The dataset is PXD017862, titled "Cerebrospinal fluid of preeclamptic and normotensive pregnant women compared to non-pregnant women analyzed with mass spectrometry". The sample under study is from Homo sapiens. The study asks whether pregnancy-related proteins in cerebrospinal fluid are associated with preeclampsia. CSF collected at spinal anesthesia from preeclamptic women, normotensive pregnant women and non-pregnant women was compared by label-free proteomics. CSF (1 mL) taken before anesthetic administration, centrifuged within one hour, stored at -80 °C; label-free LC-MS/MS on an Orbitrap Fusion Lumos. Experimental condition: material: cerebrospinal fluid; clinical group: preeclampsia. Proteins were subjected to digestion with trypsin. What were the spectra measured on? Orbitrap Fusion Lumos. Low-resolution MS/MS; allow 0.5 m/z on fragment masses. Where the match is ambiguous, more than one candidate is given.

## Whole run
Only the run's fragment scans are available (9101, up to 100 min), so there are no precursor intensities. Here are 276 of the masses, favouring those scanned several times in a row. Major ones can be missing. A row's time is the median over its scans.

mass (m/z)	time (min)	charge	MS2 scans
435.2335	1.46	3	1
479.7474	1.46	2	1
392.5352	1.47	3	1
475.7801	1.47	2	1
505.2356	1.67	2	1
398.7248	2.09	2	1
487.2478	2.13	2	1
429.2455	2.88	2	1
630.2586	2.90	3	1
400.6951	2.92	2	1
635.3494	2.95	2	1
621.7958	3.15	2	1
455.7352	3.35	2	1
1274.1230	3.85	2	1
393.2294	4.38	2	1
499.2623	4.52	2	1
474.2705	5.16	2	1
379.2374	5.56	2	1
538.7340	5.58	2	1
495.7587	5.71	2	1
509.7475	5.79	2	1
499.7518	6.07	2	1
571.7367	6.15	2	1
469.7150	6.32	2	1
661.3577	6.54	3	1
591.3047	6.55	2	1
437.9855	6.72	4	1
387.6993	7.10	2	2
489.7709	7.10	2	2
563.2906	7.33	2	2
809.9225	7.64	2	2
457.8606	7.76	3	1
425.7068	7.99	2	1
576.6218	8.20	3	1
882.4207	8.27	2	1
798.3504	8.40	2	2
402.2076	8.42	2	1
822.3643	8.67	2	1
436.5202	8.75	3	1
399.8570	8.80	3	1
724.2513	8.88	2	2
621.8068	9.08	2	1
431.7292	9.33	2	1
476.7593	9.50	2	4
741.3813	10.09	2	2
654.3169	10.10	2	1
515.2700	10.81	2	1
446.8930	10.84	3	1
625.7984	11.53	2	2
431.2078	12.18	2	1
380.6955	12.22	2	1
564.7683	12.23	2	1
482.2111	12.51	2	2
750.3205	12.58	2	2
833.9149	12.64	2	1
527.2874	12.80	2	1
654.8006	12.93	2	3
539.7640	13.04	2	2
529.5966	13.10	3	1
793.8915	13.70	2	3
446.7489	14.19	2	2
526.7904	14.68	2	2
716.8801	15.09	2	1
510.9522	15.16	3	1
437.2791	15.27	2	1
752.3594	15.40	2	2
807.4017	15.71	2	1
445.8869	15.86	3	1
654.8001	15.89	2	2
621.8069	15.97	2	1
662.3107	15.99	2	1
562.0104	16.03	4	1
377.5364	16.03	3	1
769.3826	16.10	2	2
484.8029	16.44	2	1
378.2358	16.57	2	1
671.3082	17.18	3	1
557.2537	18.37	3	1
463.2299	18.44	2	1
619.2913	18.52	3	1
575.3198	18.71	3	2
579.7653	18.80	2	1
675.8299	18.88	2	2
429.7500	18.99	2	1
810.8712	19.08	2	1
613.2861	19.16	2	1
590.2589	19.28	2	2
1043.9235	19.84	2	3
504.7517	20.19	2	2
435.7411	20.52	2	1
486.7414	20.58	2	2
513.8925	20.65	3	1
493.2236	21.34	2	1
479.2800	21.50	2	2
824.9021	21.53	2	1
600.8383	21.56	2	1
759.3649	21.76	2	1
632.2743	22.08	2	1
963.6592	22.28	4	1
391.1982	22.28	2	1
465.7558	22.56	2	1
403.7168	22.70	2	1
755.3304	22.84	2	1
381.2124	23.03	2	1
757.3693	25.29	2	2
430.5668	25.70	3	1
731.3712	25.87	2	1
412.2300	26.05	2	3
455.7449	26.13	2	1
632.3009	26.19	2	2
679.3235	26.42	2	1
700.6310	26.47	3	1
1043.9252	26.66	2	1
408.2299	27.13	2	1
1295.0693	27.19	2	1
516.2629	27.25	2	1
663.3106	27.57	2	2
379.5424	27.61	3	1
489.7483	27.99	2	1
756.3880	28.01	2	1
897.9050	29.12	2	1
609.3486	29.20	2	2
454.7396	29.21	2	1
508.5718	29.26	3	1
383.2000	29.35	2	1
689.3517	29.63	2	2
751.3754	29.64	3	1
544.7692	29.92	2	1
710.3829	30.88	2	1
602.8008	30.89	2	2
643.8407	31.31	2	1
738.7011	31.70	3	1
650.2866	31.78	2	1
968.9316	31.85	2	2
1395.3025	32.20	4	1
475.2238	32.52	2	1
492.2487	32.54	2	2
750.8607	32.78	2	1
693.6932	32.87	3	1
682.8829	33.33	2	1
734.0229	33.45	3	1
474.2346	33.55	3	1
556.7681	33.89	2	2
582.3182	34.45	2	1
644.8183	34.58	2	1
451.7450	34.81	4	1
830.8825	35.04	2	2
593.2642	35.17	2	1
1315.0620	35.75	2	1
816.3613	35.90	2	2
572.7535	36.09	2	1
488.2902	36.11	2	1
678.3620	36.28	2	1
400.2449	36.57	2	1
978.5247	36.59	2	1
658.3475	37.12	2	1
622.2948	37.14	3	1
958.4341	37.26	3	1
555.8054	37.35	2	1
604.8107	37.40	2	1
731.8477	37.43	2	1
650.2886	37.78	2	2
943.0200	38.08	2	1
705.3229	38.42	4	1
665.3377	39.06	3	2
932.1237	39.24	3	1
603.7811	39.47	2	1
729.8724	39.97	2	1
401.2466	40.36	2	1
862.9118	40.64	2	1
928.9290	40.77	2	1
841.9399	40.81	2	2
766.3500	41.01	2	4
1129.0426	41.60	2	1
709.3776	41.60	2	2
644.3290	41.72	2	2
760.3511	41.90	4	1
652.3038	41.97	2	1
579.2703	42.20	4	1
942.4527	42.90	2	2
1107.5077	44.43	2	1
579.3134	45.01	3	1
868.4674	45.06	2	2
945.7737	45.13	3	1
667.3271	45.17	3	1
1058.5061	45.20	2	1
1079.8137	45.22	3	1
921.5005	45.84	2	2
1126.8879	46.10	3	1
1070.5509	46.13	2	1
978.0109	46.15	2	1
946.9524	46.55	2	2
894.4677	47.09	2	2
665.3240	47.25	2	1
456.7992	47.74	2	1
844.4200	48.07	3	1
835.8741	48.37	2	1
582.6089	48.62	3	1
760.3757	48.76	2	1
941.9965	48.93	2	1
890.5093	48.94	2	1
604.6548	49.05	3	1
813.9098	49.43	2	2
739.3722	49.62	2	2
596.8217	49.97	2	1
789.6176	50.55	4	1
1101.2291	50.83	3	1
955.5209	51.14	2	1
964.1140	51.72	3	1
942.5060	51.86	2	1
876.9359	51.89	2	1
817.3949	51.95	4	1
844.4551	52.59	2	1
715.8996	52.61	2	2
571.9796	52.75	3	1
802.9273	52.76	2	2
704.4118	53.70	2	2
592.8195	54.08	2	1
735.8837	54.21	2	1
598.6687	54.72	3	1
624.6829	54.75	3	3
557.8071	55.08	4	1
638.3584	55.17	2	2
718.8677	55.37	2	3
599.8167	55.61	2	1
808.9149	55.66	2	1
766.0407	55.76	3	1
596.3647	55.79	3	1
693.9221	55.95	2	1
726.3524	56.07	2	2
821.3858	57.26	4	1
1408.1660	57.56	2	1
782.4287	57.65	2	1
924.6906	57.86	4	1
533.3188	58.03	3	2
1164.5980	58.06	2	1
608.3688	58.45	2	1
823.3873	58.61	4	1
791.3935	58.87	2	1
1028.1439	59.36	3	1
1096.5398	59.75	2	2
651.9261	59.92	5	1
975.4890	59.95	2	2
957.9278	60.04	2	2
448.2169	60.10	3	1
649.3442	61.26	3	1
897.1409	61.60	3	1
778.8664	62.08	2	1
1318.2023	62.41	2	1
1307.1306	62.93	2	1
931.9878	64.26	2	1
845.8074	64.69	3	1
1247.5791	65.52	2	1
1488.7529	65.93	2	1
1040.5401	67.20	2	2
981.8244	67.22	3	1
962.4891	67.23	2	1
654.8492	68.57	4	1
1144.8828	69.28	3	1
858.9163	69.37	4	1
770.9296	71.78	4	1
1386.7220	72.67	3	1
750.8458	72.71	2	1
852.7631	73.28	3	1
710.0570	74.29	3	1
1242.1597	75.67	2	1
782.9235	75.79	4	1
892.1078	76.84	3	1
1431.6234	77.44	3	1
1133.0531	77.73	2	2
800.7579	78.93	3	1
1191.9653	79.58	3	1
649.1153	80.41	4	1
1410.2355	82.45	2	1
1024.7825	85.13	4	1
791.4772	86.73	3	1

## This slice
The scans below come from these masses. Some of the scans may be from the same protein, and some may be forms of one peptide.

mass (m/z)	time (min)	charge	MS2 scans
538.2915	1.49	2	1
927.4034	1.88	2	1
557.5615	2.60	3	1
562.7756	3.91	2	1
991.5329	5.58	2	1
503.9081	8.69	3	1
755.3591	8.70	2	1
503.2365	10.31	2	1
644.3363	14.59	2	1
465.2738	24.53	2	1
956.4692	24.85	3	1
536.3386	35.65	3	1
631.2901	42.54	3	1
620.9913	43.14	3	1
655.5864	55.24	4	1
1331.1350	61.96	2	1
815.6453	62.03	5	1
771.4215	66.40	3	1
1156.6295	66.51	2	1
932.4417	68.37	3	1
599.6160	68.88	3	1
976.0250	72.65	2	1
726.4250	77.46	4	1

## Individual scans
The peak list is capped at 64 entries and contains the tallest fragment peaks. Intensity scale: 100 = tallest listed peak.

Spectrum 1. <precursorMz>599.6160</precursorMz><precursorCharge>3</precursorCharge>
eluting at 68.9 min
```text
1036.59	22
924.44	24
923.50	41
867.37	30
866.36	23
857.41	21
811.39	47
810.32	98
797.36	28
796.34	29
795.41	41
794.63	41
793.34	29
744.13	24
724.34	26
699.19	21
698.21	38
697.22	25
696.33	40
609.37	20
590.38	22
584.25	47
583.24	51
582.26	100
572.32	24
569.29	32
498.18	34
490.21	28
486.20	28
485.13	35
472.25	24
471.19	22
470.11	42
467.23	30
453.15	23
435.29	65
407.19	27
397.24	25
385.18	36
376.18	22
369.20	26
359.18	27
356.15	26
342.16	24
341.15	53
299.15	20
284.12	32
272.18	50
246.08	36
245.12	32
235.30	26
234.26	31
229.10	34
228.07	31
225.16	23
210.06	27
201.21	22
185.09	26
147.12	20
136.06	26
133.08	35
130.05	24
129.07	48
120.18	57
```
What each peak is: none
Peptide candidates: unknown

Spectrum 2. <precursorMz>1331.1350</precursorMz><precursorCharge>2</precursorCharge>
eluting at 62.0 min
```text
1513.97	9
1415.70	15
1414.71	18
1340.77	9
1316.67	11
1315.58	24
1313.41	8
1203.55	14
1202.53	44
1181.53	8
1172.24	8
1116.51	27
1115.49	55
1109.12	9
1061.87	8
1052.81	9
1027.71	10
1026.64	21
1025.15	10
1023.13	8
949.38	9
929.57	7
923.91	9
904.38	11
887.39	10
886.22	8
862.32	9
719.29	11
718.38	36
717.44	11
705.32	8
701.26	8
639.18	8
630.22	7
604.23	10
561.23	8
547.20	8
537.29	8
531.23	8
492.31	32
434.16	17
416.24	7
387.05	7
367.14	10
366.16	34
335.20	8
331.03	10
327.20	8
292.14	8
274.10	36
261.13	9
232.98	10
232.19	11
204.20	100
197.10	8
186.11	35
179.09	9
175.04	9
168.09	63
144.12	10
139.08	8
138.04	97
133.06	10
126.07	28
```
What each peak is:
y1 175.04
y2 232.19
y4 492.31
y6 718.38
y7 904.38
y9 1115.49
y10 1202.53
y11 1315.58
y12 1414.71
y13 1513.97
b3 331.03
b6 604.23
b7 717.44
y6-NH3 701.26
y7-NH3 887.39
y6 13C 719.29
y9 13C 1116.51
y10 13C 1203.55
y11 13C 1316.67
y12 13C 1415.70
Peptide candidates:
1. AVC[+57.0215]SGEITDSAGVVLSPNWPEPYGR, 99%

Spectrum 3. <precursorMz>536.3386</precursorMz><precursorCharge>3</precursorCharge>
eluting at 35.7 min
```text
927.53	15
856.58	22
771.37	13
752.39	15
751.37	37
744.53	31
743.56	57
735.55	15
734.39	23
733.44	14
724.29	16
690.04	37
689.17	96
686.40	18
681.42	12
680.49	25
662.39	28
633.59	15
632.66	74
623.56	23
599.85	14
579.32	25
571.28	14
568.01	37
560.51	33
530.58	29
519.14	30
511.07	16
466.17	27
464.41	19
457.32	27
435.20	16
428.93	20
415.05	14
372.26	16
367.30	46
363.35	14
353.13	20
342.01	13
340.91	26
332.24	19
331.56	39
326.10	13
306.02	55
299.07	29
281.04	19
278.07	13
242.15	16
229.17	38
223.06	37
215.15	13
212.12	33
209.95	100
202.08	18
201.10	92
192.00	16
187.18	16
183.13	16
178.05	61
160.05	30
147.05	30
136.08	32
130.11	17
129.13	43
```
What each peak is:
y1 147.05
y6 686.40
y7 743.56
y7²⁺ 372.26
y8 856.58
y8²⁺ 428.93
y9 927.53
y9²⁺ 464.41
y11²⁺ 571.28
b5 466.17
b6 579.32
b7 680.49
b7²⁺ 340.91
b8 751.37
y1-H2O 129.13
b8-H2O 733.44
b4 or b8-H2O²⁺ 367.30
b7-H2O or y13-H2O²⁺ 662.39
precursor-H2O³⁺ 530.58
b7 13C 681.42
y7 13C 744.53
b8 13C 752.39
Peptide candidates:
1. HGATVLTALGGILKKK, 99%

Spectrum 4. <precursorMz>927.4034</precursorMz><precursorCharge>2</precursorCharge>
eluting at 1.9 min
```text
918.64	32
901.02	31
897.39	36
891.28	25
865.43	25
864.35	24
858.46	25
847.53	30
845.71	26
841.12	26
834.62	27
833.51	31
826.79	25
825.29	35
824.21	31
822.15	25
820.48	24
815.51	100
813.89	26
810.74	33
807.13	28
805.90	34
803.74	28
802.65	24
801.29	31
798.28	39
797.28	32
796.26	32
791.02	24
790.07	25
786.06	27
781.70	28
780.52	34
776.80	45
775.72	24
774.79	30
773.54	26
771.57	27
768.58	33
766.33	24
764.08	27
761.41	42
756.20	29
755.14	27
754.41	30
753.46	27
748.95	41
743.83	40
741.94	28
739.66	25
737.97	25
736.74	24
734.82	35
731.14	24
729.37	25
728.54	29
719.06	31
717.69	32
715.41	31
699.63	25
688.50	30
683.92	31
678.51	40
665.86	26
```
What each peak is:
b8 864.35
precursor-H2O²⁺ 918.64
Peptide candidates:
1. SHHQDGSDNEEEVSKR, 90%

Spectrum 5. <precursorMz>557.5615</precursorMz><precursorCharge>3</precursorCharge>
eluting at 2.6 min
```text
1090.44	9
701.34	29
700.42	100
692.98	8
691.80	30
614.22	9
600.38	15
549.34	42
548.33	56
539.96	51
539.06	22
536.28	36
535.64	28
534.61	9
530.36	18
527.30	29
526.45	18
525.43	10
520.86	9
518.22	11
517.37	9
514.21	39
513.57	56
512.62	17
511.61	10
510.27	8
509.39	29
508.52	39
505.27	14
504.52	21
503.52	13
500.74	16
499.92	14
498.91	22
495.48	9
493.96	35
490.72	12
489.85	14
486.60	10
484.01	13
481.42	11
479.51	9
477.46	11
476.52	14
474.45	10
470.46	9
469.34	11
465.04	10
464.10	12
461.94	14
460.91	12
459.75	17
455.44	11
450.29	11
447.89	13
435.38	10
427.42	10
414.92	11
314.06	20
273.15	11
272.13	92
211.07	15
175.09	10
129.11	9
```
What each peak is:
y1 175.09
y2 272.13
y9²⁺ 520.86
b8²⁺ 517.37
b9 1090.44
b12²⁺ 700.42
b10²⁺ or b5-NH3 614.22
Peptide candidates:
1. GC[+57.0215]RPC[+57.0215]QC[+57.0215]NGHGDPR, 95%

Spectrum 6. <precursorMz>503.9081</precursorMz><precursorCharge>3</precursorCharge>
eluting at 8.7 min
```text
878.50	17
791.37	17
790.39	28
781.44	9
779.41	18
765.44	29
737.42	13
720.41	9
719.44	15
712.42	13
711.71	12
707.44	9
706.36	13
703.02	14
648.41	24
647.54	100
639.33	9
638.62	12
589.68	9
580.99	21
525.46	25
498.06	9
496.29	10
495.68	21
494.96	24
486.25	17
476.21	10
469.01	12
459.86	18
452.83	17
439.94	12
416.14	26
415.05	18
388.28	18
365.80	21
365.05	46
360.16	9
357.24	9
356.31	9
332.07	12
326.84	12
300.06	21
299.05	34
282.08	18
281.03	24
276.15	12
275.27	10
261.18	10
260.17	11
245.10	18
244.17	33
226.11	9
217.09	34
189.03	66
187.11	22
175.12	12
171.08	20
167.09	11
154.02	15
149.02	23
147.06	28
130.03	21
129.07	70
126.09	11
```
What each peak is:
y1 147.06
y2 275.27
y3 388.28
y6 719.44
y6²⁺ 360.16
y7 790.39
y8²⁺ 459.86
y9²⁺ 525.46
y11²⁺ 647.54
b2 217.09
b3 332.07
b8²⁺ 439.94
y1-H2O 129.07
a2 189.03
precursor-H2O³⁺ 498.06
Peptide candidates:
1. SEDEMKASEDLKK, 99%

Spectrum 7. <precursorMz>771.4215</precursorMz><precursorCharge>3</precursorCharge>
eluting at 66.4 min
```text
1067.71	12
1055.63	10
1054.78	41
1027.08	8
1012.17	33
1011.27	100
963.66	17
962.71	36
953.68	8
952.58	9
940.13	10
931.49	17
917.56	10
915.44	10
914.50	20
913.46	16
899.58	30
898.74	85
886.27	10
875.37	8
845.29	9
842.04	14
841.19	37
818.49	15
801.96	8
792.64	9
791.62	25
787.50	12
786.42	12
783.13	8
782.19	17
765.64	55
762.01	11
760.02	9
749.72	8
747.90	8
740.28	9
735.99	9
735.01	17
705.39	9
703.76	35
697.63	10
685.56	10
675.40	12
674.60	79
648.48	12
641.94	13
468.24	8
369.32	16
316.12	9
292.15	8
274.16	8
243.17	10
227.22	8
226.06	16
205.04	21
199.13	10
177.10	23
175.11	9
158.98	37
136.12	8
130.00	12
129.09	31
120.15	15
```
What each peak is:
y1 175.11
y7 786.42
y8 914.50
y11²⁺ 685.56
y12²⁺ 735.01
y13²⁺ 791.62
y14²⁺ 841.19
y15²⁺ 898.74
y16²⁺ 962.71
y17²⁺ 1011.27
y17³⁺ 674.60
y18²⁺ 1054.78
y18³⁺ 703.76
b2 205.04
b3 292.15
b3-H2O 274.16
a2 177.10
precursor-H2O³⁺ 765.64
immonium F 120.15
immonium W 158.98
y8 13C 915.44
Peptide candidates:
1. GFSPKDVLVRWLQGSQELPR, 99%

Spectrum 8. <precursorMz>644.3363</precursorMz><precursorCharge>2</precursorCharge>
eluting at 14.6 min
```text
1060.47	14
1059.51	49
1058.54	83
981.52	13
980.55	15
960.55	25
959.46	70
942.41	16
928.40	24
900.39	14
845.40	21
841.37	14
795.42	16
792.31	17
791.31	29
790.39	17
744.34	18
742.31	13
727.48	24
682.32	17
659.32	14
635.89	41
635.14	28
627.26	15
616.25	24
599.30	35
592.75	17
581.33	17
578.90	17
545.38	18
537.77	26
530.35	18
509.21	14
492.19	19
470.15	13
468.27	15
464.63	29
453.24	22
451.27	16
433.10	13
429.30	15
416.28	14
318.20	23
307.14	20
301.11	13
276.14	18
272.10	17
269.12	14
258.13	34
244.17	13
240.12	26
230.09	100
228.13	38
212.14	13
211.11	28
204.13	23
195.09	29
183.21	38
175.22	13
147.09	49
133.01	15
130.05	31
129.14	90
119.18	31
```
What each peak is: none
Peptide candidates: unassigned

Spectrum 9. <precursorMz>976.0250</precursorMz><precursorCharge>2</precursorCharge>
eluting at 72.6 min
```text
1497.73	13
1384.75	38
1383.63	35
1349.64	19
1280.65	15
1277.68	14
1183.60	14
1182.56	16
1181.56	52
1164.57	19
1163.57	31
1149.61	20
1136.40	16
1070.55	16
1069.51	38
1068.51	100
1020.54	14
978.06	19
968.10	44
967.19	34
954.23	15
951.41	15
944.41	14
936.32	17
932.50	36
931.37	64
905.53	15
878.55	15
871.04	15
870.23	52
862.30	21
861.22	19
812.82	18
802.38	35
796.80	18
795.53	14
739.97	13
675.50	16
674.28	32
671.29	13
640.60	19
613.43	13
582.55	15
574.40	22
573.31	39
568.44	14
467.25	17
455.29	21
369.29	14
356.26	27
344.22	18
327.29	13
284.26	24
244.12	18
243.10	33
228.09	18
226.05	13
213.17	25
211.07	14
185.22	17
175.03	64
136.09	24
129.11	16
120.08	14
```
What each peak is:
y1 175.03
y13 1280.65
b2 228.09
b3 356.26
b6 671.29
b2-NH3 211.07
b9-NH3 951.41
precursor-H2O²⁺ 967.19
immonium F 120.08
Peptide candidates:
1. KVQFAPPEAGPGPSAQTIR, 90%

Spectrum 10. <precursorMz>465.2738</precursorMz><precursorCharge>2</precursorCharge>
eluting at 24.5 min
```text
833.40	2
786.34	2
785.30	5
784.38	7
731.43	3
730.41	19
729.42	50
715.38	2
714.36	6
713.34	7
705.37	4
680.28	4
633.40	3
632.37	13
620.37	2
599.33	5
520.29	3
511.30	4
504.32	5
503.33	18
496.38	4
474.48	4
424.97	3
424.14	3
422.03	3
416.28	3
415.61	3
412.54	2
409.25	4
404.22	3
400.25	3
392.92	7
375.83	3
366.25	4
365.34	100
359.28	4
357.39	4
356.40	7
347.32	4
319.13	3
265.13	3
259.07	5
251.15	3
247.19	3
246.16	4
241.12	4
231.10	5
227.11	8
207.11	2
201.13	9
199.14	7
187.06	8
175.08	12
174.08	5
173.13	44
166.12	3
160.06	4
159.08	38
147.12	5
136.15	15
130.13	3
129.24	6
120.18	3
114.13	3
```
What each peak is:
y1 175.08
y2 246.16
y4 416.28
y5 503.33
y6 632.37
b2 199.14
y7-H2O 713.34
b4-H2O 409.25
b5-H2O 496.38
y5 13C 504.32
y6 13C 633.40
Peptide candidates:
1. VVVESIGAR, 90%

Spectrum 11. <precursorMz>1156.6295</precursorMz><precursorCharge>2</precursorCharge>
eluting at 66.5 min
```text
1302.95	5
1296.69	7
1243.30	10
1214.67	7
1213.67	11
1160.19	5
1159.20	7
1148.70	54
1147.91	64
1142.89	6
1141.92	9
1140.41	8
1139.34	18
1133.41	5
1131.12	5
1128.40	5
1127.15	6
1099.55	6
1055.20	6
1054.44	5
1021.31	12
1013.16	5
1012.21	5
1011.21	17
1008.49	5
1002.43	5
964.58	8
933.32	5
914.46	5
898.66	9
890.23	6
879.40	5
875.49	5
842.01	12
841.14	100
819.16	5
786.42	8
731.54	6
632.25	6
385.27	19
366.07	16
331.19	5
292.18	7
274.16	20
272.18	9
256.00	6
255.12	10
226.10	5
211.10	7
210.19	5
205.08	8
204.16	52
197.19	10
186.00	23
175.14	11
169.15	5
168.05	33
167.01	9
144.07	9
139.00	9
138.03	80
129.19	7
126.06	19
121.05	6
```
The same neutral mass as scan 7, at another charge and at about the same time. Recurring here: that scan's b3, y1, y7, y8, y14²⁺, y15²⁺ and y17²⁺.
What each peak is:
y1 175.14
y2 272.18
y3 385.27
y7 786.42
y8 914.46
y10 1213.67
y14²⁺ 841.14
y15²⁺ 898.66
y17²⁺ 1011.21
y19²⁺ 1128.40
b3 292.18
b6 632.25
b7 731.54
b10 1099.55
b17²⁺ 964.58
b18²⁺ 1021.31
y2-NH3 255.12
b3-H2O 274.16
precursor-H2O²⁺ 1147.91
y10 13C 1214.67
Peptide candidates:
1. GFSPKDVLVRWLQGSQELPR, 99%

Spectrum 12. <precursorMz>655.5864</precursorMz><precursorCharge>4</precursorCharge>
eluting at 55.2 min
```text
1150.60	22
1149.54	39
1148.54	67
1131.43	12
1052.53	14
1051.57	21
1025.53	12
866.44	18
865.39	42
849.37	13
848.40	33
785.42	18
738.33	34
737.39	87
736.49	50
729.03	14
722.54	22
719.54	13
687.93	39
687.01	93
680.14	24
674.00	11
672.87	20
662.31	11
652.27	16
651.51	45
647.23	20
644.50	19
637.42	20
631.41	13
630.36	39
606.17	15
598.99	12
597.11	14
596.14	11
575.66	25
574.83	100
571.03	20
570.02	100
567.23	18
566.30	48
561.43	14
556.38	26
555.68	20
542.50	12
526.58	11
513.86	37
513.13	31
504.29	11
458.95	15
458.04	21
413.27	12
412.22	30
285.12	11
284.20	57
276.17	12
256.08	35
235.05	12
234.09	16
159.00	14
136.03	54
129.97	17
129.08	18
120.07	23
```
What each peak is:
y2 234.09
y6 680.14
y7 737.39
y8 865.39
y9 1051.57
y10 1148.54
y10²⁺ 574.83
b8 1025.53
b8²⁺ 513.13
b9²⁺ 570.02
b11²⁺ 687.01
b12²⁺ 736.49
y6-H2O 662.31
y10-NH3 1131.43
a1 or y1-H2O 129.08
immonium F 120.07
immonium Y 136.03
immonium W 159.00
y7 13C 738.33
y8 13C 866.44
y9 13C 1052.53
y10 13C 1149.54
Peptide candidates:
1. RKAFC[+57.0215]SFQIYAVPWQGTMTLSK, 99%

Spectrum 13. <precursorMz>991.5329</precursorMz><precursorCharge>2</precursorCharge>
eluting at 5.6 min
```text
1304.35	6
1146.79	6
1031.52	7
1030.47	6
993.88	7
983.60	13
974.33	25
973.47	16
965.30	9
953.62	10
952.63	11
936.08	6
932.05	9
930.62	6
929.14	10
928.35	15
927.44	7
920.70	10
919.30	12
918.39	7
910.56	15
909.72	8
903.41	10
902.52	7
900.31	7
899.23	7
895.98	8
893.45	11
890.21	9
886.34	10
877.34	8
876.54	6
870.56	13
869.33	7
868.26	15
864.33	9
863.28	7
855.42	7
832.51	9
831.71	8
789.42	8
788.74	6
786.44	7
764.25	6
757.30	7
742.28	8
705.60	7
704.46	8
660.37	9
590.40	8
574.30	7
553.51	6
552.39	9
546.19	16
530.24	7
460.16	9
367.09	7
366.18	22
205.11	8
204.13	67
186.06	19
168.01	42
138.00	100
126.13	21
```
What each peak is:
y7 742.28
y8 855.42
y9 952.63
y16²⁺ 899.23
y17²⁺ 927.44
b2 186.06
b4 460.16
b6 660.37
b7 789.42
b8 902.52
b9 1030.47
b15²⁺ 832.51
b16²⁺ 868.26
y16-H2O²⁺ 890.21
b2-H2O 168.01
Peptide candidates:
1. KGHHEAEIKPLAQSHATK, 85%
2. KGHHEAELKPLAQSHATK, 15%
Leucine and isoleucine cannot be told apart here.

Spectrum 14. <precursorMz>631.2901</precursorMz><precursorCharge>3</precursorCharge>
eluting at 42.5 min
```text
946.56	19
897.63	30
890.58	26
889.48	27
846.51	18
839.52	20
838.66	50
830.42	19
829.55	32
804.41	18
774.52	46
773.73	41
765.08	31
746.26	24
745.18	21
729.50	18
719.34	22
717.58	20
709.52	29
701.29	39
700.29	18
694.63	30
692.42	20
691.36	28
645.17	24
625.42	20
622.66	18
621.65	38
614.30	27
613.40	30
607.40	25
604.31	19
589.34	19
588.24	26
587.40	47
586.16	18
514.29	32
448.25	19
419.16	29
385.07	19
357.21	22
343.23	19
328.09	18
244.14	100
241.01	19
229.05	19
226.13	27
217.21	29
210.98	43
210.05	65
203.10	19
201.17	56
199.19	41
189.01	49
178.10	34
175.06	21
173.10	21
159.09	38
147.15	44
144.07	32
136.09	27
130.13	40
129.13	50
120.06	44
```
What each peak is: none
Peptide candidates: unassigned

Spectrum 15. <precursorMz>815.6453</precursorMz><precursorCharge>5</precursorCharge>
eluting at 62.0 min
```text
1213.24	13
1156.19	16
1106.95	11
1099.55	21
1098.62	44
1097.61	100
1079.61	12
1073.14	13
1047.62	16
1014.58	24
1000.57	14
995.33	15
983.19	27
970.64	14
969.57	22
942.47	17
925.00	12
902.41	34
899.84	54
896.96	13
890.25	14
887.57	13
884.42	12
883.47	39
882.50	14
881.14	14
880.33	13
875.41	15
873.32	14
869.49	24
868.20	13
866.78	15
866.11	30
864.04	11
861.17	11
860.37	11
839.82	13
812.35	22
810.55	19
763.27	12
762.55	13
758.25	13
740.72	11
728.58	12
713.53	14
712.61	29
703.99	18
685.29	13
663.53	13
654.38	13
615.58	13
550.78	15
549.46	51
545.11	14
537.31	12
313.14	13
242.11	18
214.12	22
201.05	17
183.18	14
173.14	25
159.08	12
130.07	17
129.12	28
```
What each peak is:
y7 887.57
y8 1000.57
y9 1097.61
y9²⁺ 549.46
y12²⁺ 712.61
y15²⁺ 882.50
y23³⁺ 839.82
b2 201.05
b19²⁺ 1014.58
b21²⁺ 1106.95
b22²⁺ 1156.19
y1-H2O 129.12
y7-H2O 869.49
b2-H2O 183.18
a2 173.14
precursor-H2O⁵⁺ 812.35
immonium W 159.08
y9 13C 1098.62
Peptide candidates:
1. VTGWGNLKETWTANVGKGQPSVLQVVNLPIVERPVC[+57.0215]K, 90%

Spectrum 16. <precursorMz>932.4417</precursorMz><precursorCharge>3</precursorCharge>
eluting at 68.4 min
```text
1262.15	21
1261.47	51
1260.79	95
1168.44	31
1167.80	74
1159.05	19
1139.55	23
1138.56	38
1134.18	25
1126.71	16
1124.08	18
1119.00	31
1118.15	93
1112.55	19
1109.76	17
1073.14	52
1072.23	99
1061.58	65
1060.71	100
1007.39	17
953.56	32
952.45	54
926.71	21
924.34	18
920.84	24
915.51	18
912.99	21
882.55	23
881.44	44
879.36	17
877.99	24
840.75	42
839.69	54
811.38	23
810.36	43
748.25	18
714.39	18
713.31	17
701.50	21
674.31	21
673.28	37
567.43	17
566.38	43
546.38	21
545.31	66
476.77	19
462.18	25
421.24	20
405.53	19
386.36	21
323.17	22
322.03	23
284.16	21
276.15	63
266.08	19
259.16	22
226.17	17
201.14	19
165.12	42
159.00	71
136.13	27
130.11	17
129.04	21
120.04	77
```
What each peak is:
y4 545.31
y5 673.28
y6 810.36
y7 881.44
y8 952.45
y8²⁺ 476.77
y9 1138.56
y17²⁺ 1060.71
y18²⁺ 1118.15
y19²⁺ 1167.80
y20²⁺ 1260.79
b2 276.15
b3 462.18
b12²⁺ 748.25
b2-NH3 259.16
precursor-H2O³⁺ 926.71
immonium F 120.04
immonium Y 136.13
immonium W 159.00
y4 13C 546.38
y5 13C 674.31
y6 13C 811.38
y7 13C 882.55
y8 13C 953.56
y9 13C 1139.55
Peptide candidates:
1. FQWVDGSRWNFAYWAAHQPWSR, 99%

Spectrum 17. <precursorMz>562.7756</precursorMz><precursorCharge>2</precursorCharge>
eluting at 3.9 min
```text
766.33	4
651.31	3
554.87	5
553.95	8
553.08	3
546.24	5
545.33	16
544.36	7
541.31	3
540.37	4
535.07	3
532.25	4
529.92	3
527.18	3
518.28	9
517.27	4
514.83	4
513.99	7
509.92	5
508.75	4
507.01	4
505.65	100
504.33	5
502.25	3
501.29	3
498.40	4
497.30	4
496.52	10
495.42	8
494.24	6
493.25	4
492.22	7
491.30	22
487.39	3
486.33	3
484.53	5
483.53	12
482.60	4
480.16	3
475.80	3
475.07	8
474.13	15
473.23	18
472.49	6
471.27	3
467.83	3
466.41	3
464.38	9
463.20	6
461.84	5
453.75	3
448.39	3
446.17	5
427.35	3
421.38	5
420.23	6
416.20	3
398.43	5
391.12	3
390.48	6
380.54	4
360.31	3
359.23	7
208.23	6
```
What each peak is:
y3 359.23
y9²⁺ 505.65
b6 651.31
Peptide candidates:
1. DPQGRPDSPR, 90%

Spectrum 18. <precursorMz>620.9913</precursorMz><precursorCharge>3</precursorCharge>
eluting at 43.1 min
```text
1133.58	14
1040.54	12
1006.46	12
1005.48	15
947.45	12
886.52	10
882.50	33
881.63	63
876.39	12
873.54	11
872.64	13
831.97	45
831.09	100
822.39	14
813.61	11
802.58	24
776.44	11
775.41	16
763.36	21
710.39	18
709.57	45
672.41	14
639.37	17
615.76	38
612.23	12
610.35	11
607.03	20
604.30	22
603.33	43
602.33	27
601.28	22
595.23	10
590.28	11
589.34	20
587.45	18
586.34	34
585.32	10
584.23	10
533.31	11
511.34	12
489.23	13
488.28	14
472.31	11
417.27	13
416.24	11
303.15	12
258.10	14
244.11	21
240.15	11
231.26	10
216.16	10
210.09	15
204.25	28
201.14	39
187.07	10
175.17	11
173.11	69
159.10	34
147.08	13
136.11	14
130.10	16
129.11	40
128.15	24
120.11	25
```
What each peak is:
y1 147.08
y2 204.25
y3 303.15
y4 417.27
y5 488.28
y6 589.34
y7 775.41
y8 876.39
y9 1005.48
y10 1133.58
y13²⁺ 709.57
y14²⁺ 802.58
y15²⁺ 831.09
y16²⁺ 881.63
b2 201.14
b3 258.10
y1-H2O 129.11
y2-NH3 187.07
b3-H2O 240.15
a2 173.11
immonium W 159.10
y9 13C 1006.46
Peptide candidates:
1. VTGWGNLKETWTANVGK, 99%

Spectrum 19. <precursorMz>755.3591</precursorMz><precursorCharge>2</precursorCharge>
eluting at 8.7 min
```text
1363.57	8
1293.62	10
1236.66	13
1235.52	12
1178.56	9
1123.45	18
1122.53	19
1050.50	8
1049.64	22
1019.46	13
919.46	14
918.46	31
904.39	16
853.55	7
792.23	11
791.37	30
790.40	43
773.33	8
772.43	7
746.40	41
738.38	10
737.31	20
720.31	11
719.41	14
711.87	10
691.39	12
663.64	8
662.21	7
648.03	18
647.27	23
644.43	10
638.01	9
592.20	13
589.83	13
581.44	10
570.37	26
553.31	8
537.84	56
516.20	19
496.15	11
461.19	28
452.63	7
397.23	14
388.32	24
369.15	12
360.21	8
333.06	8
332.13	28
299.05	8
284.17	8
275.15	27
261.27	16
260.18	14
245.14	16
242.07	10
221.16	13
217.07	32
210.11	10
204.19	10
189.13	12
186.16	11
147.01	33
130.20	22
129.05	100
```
Same neutral mass as scan 6, at another charge and at about the same time. Shared peaks include that scan's b3, y1, y2, y3, y6, y6²⁺, y7 and y11²⁺.
What each peak is:
y1 147.01
y2 275.15
y3 388.32
y6 719.41
y6²⁺ 360.21
y7 790.40
y8 918.46
y9 1049.64
y10 1178.56
y10²⁺ 589.83
y11 1293.62
y11²⁺ 647.27
y12²⁺ 711.87
b2 217.07
b3 332.13
b4 461.19
b5 592.20
b6 720.31
b10 1122.53
b11 1235.52
b12 1363.57
y1-H2O 129.05
y7-H2O 772.43
a2 189.13
precursor-H2O²⁺ 746.40
y8 13C 919.46
y9 13C 1050.50
Peptide candidates:
1. SEDEMKASEDLKK, 99%

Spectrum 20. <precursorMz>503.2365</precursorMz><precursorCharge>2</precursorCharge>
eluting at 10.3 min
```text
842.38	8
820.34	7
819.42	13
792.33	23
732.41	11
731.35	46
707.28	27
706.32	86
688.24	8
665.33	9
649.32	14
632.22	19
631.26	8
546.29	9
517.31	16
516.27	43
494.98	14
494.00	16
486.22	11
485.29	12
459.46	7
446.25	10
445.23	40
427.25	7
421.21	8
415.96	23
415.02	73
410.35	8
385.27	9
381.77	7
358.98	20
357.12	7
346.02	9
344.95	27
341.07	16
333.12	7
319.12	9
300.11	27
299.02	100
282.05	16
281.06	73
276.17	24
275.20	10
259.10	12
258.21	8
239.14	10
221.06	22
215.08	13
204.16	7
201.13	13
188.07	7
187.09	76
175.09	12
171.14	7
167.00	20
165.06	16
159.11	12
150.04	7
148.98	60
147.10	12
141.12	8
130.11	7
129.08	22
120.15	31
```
What each peak is:
y1 147.10
y2 204.16
y5 445.23
y6 546.29
y7 649.32
y8 706.32
y9 819.42
y9²⁺ 410.35
b2 187.09
b4 357.12
y1-H2O 129.08
y5-H2O 427.25
y7-H2O 631.26
y7-NH3 632.22
a2 159.11
y5 13C 446.25
y8 13C 707.28
y9 13C 820.34
Peptide candidates:
1. ADIGCTPGSGK, 99%

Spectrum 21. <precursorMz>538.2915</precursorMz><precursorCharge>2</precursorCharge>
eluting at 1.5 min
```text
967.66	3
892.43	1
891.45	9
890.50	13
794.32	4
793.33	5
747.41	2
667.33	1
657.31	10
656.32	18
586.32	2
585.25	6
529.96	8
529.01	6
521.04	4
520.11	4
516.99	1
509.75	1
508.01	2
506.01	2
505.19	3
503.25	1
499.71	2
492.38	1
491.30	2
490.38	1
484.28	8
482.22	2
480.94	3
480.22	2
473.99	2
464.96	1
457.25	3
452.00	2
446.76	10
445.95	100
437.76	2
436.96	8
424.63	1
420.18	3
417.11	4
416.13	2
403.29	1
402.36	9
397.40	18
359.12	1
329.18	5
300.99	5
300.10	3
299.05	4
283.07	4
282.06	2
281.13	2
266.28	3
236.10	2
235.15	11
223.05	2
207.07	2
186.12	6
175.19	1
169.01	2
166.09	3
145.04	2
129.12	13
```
What each peak is:
y3 329.18
y4 457.25
y5 585.25
y6 656.32
y7 793.33
y7²⁺ 397.40
y8 890.50
y8²⁺ 445.95
b2 186.12
b3 283.07
b4 420.18
b7 747.41
y5 13C 586.32
y6 13C 657.31
y8 13C 891.45
Peptide candidates:
1. GKPHAQQPGR, 99%

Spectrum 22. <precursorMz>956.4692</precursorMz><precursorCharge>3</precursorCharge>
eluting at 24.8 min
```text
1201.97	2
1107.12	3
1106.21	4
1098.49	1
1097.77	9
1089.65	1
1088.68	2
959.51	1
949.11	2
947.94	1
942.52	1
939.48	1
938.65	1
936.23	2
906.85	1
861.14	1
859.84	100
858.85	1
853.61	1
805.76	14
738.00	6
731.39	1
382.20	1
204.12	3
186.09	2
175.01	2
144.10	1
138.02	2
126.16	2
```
What each peak is:
y14²⁺ 805.76
b2 186.09
Peptide candidates:
1. GQTAEGSIDHVYTGSGYRIRDSELQK, 60%
2. something unlisted, 40%

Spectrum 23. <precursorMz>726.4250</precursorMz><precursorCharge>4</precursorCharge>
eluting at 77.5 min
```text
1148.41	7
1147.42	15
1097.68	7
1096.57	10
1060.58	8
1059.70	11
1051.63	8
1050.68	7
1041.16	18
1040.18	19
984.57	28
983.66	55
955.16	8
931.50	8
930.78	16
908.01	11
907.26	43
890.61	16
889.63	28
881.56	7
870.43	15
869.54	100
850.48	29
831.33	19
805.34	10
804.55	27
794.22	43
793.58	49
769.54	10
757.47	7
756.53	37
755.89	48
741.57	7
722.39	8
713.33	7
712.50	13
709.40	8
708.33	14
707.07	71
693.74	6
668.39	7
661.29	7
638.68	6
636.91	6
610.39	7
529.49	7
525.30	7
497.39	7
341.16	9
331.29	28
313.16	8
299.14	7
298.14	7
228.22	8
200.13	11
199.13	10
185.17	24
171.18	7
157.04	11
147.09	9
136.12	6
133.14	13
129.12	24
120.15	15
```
What each peak is:
y2 331.29
y5 661.29
y7 889.63
y9²⁺ 529.49
y19²⁺ 1059.70
y19³⁺ 707.07
y20³⁺ 755.89
y21³⁺ 793.58
y22³⁺ 831.33
y23³⁺ 850.48
y24³⁺ 869.54
y25³⁺ 907.26
y26³⁺ 930.78
b2 185.17
b3 298.14
b6 525.30
b7 638.68
b14²⁺ 712.50
y2-H2O 313.16
y19-H2O²⁺ 1050.68
a6 497.39
a2 or y1-H2O 157.04
immonium F 120.15
y7 13C 890.61
Peptide candidates:
1. IALGGLLFPASNLRLPLVPALDGC[+57.0215]LRR, 99%

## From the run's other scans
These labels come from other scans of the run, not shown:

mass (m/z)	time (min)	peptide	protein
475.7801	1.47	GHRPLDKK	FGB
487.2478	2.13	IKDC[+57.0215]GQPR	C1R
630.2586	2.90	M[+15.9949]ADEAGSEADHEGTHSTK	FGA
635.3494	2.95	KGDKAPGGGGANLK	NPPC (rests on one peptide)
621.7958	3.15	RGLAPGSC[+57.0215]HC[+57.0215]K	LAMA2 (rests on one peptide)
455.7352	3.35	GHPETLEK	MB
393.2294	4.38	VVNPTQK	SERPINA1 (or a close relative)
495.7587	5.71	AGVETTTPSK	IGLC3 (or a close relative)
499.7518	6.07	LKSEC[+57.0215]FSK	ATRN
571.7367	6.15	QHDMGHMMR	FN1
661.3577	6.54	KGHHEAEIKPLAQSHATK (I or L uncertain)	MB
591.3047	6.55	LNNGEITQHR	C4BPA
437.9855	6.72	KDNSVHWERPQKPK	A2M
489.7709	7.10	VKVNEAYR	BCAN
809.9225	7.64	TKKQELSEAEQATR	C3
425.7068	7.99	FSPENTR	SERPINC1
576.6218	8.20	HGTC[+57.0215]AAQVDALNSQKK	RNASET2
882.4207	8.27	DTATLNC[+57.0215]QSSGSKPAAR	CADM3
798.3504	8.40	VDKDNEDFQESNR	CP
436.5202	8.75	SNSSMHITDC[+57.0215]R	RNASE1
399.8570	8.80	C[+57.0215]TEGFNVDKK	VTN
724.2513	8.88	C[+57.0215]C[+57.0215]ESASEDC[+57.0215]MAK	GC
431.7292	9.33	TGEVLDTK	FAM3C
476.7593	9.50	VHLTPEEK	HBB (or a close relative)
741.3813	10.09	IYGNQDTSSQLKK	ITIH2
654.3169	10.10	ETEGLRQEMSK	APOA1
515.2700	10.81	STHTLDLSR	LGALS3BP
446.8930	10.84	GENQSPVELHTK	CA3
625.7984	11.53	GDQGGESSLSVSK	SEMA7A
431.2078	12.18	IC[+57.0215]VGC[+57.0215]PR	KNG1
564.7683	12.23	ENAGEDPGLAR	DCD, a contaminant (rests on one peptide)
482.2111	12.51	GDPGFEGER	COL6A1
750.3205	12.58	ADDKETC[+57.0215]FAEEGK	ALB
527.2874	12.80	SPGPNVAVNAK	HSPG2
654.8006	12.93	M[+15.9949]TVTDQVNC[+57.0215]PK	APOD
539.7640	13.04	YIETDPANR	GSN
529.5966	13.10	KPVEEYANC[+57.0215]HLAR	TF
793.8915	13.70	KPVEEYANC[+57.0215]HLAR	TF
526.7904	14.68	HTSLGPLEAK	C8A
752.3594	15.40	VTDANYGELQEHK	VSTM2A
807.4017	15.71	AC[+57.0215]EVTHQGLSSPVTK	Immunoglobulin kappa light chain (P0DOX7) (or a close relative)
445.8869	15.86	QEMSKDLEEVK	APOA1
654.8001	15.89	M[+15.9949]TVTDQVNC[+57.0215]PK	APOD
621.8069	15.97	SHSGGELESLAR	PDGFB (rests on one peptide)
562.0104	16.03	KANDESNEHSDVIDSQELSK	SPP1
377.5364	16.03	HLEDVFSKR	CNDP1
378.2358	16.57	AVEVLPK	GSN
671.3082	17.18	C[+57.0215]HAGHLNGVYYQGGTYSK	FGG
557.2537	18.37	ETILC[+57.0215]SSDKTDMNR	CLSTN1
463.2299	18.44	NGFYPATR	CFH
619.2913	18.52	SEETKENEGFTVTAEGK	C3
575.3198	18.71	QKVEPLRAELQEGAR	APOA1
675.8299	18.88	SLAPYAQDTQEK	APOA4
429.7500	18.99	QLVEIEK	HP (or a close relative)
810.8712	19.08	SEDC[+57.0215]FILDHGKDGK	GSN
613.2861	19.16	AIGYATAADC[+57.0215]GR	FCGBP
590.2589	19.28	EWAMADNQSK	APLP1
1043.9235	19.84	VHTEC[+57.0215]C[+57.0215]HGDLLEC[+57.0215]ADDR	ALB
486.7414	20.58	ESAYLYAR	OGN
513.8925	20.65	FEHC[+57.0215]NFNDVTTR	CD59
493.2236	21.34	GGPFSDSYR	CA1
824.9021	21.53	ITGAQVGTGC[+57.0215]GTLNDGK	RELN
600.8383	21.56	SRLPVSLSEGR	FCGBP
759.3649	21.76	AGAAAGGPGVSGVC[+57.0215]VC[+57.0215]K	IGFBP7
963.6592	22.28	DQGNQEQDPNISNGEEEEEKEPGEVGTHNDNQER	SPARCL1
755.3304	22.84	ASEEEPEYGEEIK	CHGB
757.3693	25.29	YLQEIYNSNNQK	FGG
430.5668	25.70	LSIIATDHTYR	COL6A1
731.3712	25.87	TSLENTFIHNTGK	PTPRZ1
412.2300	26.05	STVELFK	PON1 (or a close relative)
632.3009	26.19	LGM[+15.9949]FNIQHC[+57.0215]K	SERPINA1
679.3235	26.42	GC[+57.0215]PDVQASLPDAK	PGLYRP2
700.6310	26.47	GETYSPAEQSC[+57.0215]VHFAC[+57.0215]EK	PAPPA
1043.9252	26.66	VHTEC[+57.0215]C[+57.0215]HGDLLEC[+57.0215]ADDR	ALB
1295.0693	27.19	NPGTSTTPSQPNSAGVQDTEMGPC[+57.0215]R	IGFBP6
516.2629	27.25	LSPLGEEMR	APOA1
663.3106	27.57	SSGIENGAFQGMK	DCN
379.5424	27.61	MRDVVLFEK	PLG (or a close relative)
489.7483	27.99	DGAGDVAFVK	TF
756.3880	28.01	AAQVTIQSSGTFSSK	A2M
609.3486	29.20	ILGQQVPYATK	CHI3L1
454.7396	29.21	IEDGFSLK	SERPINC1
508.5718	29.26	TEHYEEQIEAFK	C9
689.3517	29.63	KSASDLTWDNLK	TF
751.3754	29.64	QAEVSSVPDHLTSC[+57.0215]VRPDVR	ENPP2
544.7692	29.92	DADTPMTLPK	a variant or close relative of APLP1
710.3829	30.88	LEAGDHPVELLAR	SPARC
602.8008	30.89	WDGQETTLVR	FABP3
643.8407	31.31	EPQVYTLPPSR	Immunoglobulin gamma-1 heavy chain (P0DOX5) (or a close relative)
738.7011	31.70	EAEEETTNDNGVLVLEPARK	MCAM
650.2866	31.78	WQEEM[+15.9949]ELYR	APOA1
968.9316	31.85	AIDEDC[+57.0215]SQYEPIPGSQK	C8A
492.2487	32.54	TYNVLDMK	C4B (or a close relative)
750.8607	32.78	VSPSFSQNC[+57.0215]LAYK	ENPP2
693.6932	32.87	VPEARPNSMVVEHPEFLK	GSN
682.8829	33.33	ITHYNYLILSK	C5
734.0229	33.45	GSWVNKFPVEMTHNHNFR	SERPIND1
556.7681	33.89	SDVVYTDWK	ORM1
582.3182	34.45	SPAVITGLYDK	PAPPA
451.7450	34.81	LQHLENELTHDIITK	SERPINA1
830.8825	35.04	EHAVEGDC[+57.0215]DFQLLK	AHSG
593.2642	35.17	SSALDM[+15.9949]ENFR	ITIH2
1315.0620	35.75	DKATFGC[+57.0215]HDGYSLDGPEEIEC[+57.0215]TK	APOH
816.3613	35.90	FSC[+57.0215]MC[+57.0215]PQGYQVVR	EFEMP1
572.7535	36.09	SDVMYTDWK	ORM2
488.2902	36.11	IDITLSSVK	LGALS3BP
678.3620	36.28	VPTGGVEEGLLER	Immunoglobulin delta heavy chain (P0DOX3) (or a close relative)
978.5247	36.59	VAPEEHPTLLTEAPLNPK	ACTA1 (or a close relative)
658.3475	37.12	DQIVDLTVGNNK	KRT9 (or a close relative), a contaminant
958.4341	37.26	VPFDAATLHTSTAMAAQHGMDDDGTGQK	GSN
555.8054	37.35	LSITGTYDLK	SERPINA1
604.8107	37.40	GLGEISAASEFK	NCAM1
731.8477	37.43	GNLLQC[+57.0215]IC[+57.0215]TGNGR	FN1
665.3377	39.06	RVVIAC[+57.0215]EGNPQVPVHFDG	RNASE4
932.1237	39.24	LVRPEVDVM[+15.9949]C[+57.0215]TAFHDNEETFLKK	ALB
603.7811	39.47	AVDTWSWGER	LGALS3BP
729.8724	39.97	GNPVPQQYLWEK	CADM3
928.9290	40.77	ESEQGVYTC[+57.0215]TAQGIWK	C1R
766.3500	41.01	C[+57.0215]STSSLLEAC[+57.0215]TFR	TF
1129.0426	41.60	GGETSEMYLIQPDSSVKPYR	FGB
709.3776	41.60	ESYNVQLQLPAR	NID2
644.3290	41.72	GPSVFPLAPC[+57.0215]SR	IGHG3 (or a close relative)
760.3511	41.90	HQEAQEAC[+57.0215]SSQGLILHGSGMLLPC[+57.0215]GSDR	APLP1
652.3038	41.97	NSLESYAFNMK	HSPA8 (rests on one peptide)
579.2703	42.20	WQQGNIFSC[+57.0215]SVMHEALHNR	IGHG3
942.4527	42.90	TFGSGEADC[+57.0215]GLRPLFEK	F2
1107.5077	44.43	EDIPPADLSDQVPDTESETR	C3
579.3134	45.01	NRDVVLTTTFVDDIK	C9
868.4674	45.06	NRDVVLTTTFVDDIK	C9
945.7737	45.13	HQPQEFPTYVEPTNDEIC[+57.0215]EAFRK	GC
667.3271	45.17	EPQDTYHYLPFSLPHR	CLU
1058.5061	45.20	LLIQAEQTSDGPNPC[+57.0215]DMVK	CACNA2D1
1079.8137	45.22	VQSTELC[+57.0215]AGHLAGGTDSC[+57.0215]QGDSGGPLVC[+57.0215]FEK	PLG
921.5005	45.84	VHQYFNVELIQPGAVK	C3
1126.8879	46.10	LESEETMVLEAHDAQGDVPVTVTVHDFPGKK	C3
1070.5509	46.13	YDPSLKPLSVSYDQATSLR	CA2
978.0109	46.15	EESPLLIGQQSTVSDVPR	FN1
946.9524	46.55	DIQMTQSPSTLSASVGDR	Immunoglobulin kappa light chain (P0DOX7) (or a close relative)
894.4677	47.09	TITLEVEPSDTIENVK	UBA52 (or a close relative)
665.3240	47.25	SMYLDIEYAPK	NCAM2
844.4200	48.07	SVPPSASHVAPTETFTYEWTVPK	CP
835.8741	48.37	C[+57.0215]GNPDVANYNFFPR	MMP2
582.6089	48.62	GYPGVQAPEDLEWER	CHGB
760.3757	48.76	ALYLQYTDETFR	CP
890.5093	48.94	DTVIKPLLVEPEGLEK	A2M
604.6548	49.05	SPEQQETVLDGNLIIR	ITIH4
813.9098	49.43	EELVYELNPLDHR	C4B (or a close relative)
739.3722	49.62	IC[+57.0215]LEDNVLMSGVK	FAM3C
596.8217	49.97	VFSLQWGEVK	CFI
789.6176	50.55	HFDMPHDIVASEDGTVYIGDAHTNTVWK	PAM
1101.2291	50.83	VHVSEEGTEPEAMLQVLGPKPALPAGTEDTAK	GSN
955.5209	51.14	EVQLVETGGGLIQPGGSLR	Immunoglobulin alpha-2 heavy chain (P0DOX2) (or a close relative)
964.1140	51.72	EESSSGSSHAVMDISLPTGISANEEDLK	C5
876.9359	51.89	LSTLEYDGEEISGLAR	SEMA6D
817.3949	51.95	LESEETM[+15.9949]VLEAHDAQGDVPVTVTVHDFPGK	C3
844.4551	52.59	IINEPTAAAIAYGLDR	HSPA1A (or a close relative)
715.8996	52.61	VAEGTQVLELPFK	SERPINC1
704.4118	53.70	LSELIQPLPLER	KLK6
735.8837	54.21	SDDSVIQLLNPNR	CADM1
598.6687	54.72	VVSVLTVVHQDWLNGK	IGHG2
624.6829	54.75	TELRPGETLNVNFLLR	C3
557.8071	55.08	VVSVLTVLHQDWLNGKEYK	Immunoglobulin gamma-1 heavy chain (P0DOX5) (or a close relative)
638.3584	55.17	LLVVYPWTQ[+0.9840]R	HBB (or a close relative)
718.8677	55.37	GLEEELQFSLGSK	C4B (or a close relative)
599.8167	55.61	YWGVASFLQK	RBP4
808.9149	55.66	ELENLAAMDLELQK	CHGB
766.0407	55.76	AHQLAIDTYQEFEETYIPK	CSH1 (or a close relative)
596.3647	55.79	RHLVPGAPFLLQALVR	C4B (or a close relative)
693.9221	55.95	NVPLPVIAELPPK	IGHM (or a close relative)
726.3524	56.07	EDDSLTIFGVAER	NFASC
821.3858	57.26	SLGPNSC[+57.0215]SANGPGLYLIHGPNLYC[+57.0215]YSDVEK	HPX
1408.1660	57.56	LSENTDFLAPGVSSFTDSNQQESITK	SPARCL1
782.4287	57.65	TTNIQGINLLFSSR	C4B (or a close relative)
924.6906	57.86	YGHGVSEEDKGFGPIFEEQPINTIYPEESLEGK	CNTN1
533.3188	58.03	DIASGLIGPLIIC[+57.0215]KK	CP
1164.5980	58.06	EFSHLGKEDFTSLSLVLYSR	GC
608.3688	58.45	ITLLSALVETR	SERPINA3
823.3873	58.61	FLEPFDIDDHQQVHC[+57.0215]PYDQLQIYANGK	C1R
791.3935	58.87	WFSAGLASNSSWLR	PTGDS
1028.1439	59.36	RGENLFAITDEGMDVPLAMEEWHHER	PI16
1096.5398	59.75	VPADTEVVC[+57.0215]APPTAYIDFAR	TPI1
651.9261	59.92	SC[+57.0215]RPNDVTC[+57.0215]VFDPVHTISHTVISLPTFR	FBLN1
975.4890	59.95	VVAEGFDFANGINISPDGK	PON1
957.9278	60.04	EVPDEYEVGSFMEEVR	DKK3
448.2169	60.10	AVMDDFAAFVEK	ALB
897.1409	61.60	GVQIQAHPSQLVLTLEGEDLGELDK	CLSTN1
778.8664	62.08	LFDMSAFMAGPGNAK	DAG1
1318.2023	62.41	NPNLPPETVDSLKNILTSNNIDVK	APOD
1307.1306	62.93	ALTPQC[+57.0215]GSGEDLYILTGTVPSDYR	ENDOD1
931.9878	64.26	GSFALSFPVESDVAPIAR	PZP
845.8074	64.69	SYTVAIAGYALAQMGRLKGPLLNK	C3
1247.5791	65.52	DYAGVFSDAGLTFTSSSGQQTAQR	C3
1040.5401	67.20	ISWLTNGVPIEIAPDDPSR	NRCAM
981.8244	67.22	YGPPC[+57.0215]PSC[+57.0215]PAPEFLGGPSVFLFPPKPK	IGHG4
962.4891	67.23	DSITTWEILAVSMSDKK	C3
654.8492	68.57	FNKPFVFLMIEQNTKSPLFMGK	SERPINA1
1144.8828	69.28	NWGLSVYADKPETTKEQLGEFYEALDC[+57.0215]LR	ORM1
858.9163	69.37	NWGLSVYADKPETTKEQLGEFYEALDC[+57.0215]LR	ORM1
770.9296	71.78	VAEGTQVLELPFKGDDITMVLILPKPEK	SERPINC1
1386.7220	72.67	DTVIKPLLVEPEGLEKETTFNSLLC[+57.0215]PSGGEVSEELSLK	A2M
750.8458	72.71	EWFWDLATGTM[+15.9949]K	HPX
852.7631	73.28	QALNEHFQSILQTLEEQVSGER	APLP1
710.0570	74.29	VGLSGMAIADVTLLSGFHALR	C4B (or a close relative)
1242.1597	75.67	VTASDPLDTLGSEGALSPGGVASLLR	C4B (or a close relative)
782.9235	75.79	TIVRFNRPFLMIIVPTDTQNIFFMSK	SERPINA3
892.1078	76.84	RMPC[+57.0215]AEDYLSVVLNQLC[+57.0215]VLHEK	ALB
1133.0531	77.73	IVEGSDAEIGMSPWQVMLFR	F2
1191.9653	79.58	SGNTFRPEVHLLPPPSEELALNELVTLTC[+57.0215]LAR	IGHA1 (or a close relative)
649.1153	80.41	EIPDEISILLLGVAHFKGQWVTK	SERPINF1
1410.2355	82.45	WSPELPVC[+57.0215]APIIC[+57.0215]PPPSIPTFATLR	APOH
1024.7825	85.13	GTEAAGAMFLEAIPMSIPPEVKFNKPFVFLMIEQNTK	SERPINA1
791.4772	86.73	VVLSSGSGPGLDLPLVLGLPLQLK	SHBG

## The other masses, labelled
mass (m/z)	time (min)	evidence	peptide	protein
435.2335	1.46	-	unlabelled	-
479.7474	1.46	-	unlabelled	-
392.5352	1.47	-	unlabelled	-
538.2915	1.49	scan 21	GKPHAQQPGR	GPR158
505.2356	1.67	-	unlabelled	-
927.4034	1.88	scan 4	SHHQDGSDNEEEVSKR	PENK
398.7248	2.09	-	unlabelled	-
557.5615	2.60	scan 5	GC[+57.0215]RPC[+57.0215]QC[+57.0215]NGHGDPR	MEGF8
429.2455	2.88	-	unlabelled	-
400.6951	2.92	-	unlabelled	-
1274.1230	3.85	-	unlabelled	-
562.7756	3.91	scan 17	DPQGRPDSPR	GPR158
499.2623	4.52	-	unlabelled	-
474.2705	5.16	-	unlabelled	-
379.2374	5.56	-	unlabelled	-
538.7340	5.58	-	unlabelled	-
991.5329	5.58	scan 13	KGHHEAEIKPLAQSHATK	MB
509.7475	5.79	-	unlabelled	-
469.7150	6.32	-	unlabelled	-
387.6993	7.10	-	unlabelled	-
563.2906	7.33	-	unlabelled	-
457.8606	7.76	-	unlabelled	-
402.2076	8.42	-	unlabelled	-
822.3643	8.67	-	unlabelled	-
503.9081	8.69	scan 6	SEDEMKASEDLKK	MB
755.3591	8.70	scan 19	SEDEMKASEDLKK	MB
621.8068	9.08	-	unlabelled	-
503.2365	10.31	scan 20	ADIGCTPGSGK	C3
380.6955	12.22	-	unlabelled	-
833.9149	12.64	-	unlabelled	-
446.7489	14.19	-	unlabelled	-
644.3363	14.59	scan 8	unlabelled	-
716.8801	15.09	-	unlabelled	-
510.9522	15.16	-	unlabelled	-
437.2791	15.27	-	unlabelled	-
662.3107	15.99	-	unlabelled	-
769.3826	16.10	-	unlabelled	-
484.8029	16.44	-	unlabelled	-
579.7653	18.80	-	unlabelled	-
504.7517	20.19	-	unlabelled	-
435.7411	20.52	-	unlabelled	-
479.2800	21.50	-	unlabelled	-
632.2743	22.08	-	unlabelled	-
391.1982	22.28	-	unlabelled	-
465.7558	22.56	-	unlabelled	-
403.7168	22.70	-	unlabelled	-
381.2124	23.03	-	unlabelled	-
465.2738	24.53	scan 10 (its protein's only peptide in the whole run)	VVVESIGAR	PCDH15 (rests on one peptide)
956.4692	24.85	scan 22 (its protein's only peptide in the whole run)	GQTAEGSIDHVYTGSGYRIRDSELQK (uncertain)	ANKRD20A8P, if the peptide is right (rests on one peptide)
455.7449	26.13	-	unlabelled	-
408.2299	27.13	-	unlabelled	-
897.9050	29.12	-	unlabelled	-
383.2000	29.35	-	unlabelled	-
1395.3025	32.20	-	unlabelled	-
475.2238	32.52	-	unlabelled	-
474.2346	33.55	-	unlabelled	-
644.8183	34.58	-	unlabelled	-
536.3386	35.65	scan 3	HGATVLTALGGILKKK	MB
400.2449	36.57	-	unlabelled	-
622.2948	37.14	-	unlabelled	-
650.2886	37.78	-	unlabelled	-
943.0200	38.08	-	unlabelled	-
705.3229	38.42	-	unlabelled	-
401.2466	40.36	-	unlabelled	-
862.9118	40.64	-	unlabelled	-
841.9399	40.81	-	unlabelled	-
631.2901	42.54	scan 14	unlabelled	-
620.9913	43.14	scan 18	VTGWGNLKETWTANVGK	F2
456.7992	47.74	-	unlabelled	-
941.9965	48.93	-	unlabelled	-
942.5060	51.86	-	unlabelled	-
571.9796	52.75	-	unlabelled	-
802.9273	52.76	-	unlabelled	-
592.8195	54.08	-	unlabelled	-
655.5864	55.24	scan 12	RKAFC[+57.0215]SFQIYAVPWQGTMTLSK	CST3
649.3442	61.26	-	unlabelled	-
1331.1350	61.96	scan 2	AVC[+57.0215]SGEITDSAGVVLSPNWPEPYGR	SEZ6
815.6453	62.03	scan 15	VTGWGNLKETWTANVGKGQPSVLQVVNLPIVERPVC[+57.0215]K	F2
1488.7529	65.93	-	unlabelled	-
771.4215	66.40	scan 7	GFSPKDVLVRWLQGSQELPR	IGHA1 (or a close relative)
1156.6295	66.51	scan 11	GFSPKDVLVRWLQGSQELPR	IGHA1 (or a close relative)
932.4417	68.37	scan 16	FQWVDGSRWNFAYWAAHQPWSR	PRG2
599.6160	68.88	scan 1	unlabelled	-
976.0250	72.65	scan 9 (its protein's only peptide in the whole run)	KVQFAPPEAGPGPSAQTIR	ARR3 (rests on one peptide)
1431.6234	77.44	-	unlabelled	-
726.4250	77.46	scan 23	IALGGLLFPASNLRLPLVPALDGC[+57.0215]LRR	SHBG
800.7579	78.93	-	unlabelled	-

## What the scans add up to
- Scans 3, 6, 13 and 19: 3 peptides of Myoglobin (MB, P02144). These scans cover residues 52-97 of its 154 residues.
- Scans 15 and 18: 2 peptides of Prothrombin (F2, P00734). These scans cover residues 501-537 of its 622 residues.
- Scans 17 and 21: 2 peptides of Metabotropic glycine receptor (GPR158, Q5T848). These scans cover residues 27-36 and 42-51 of its 1215 residues.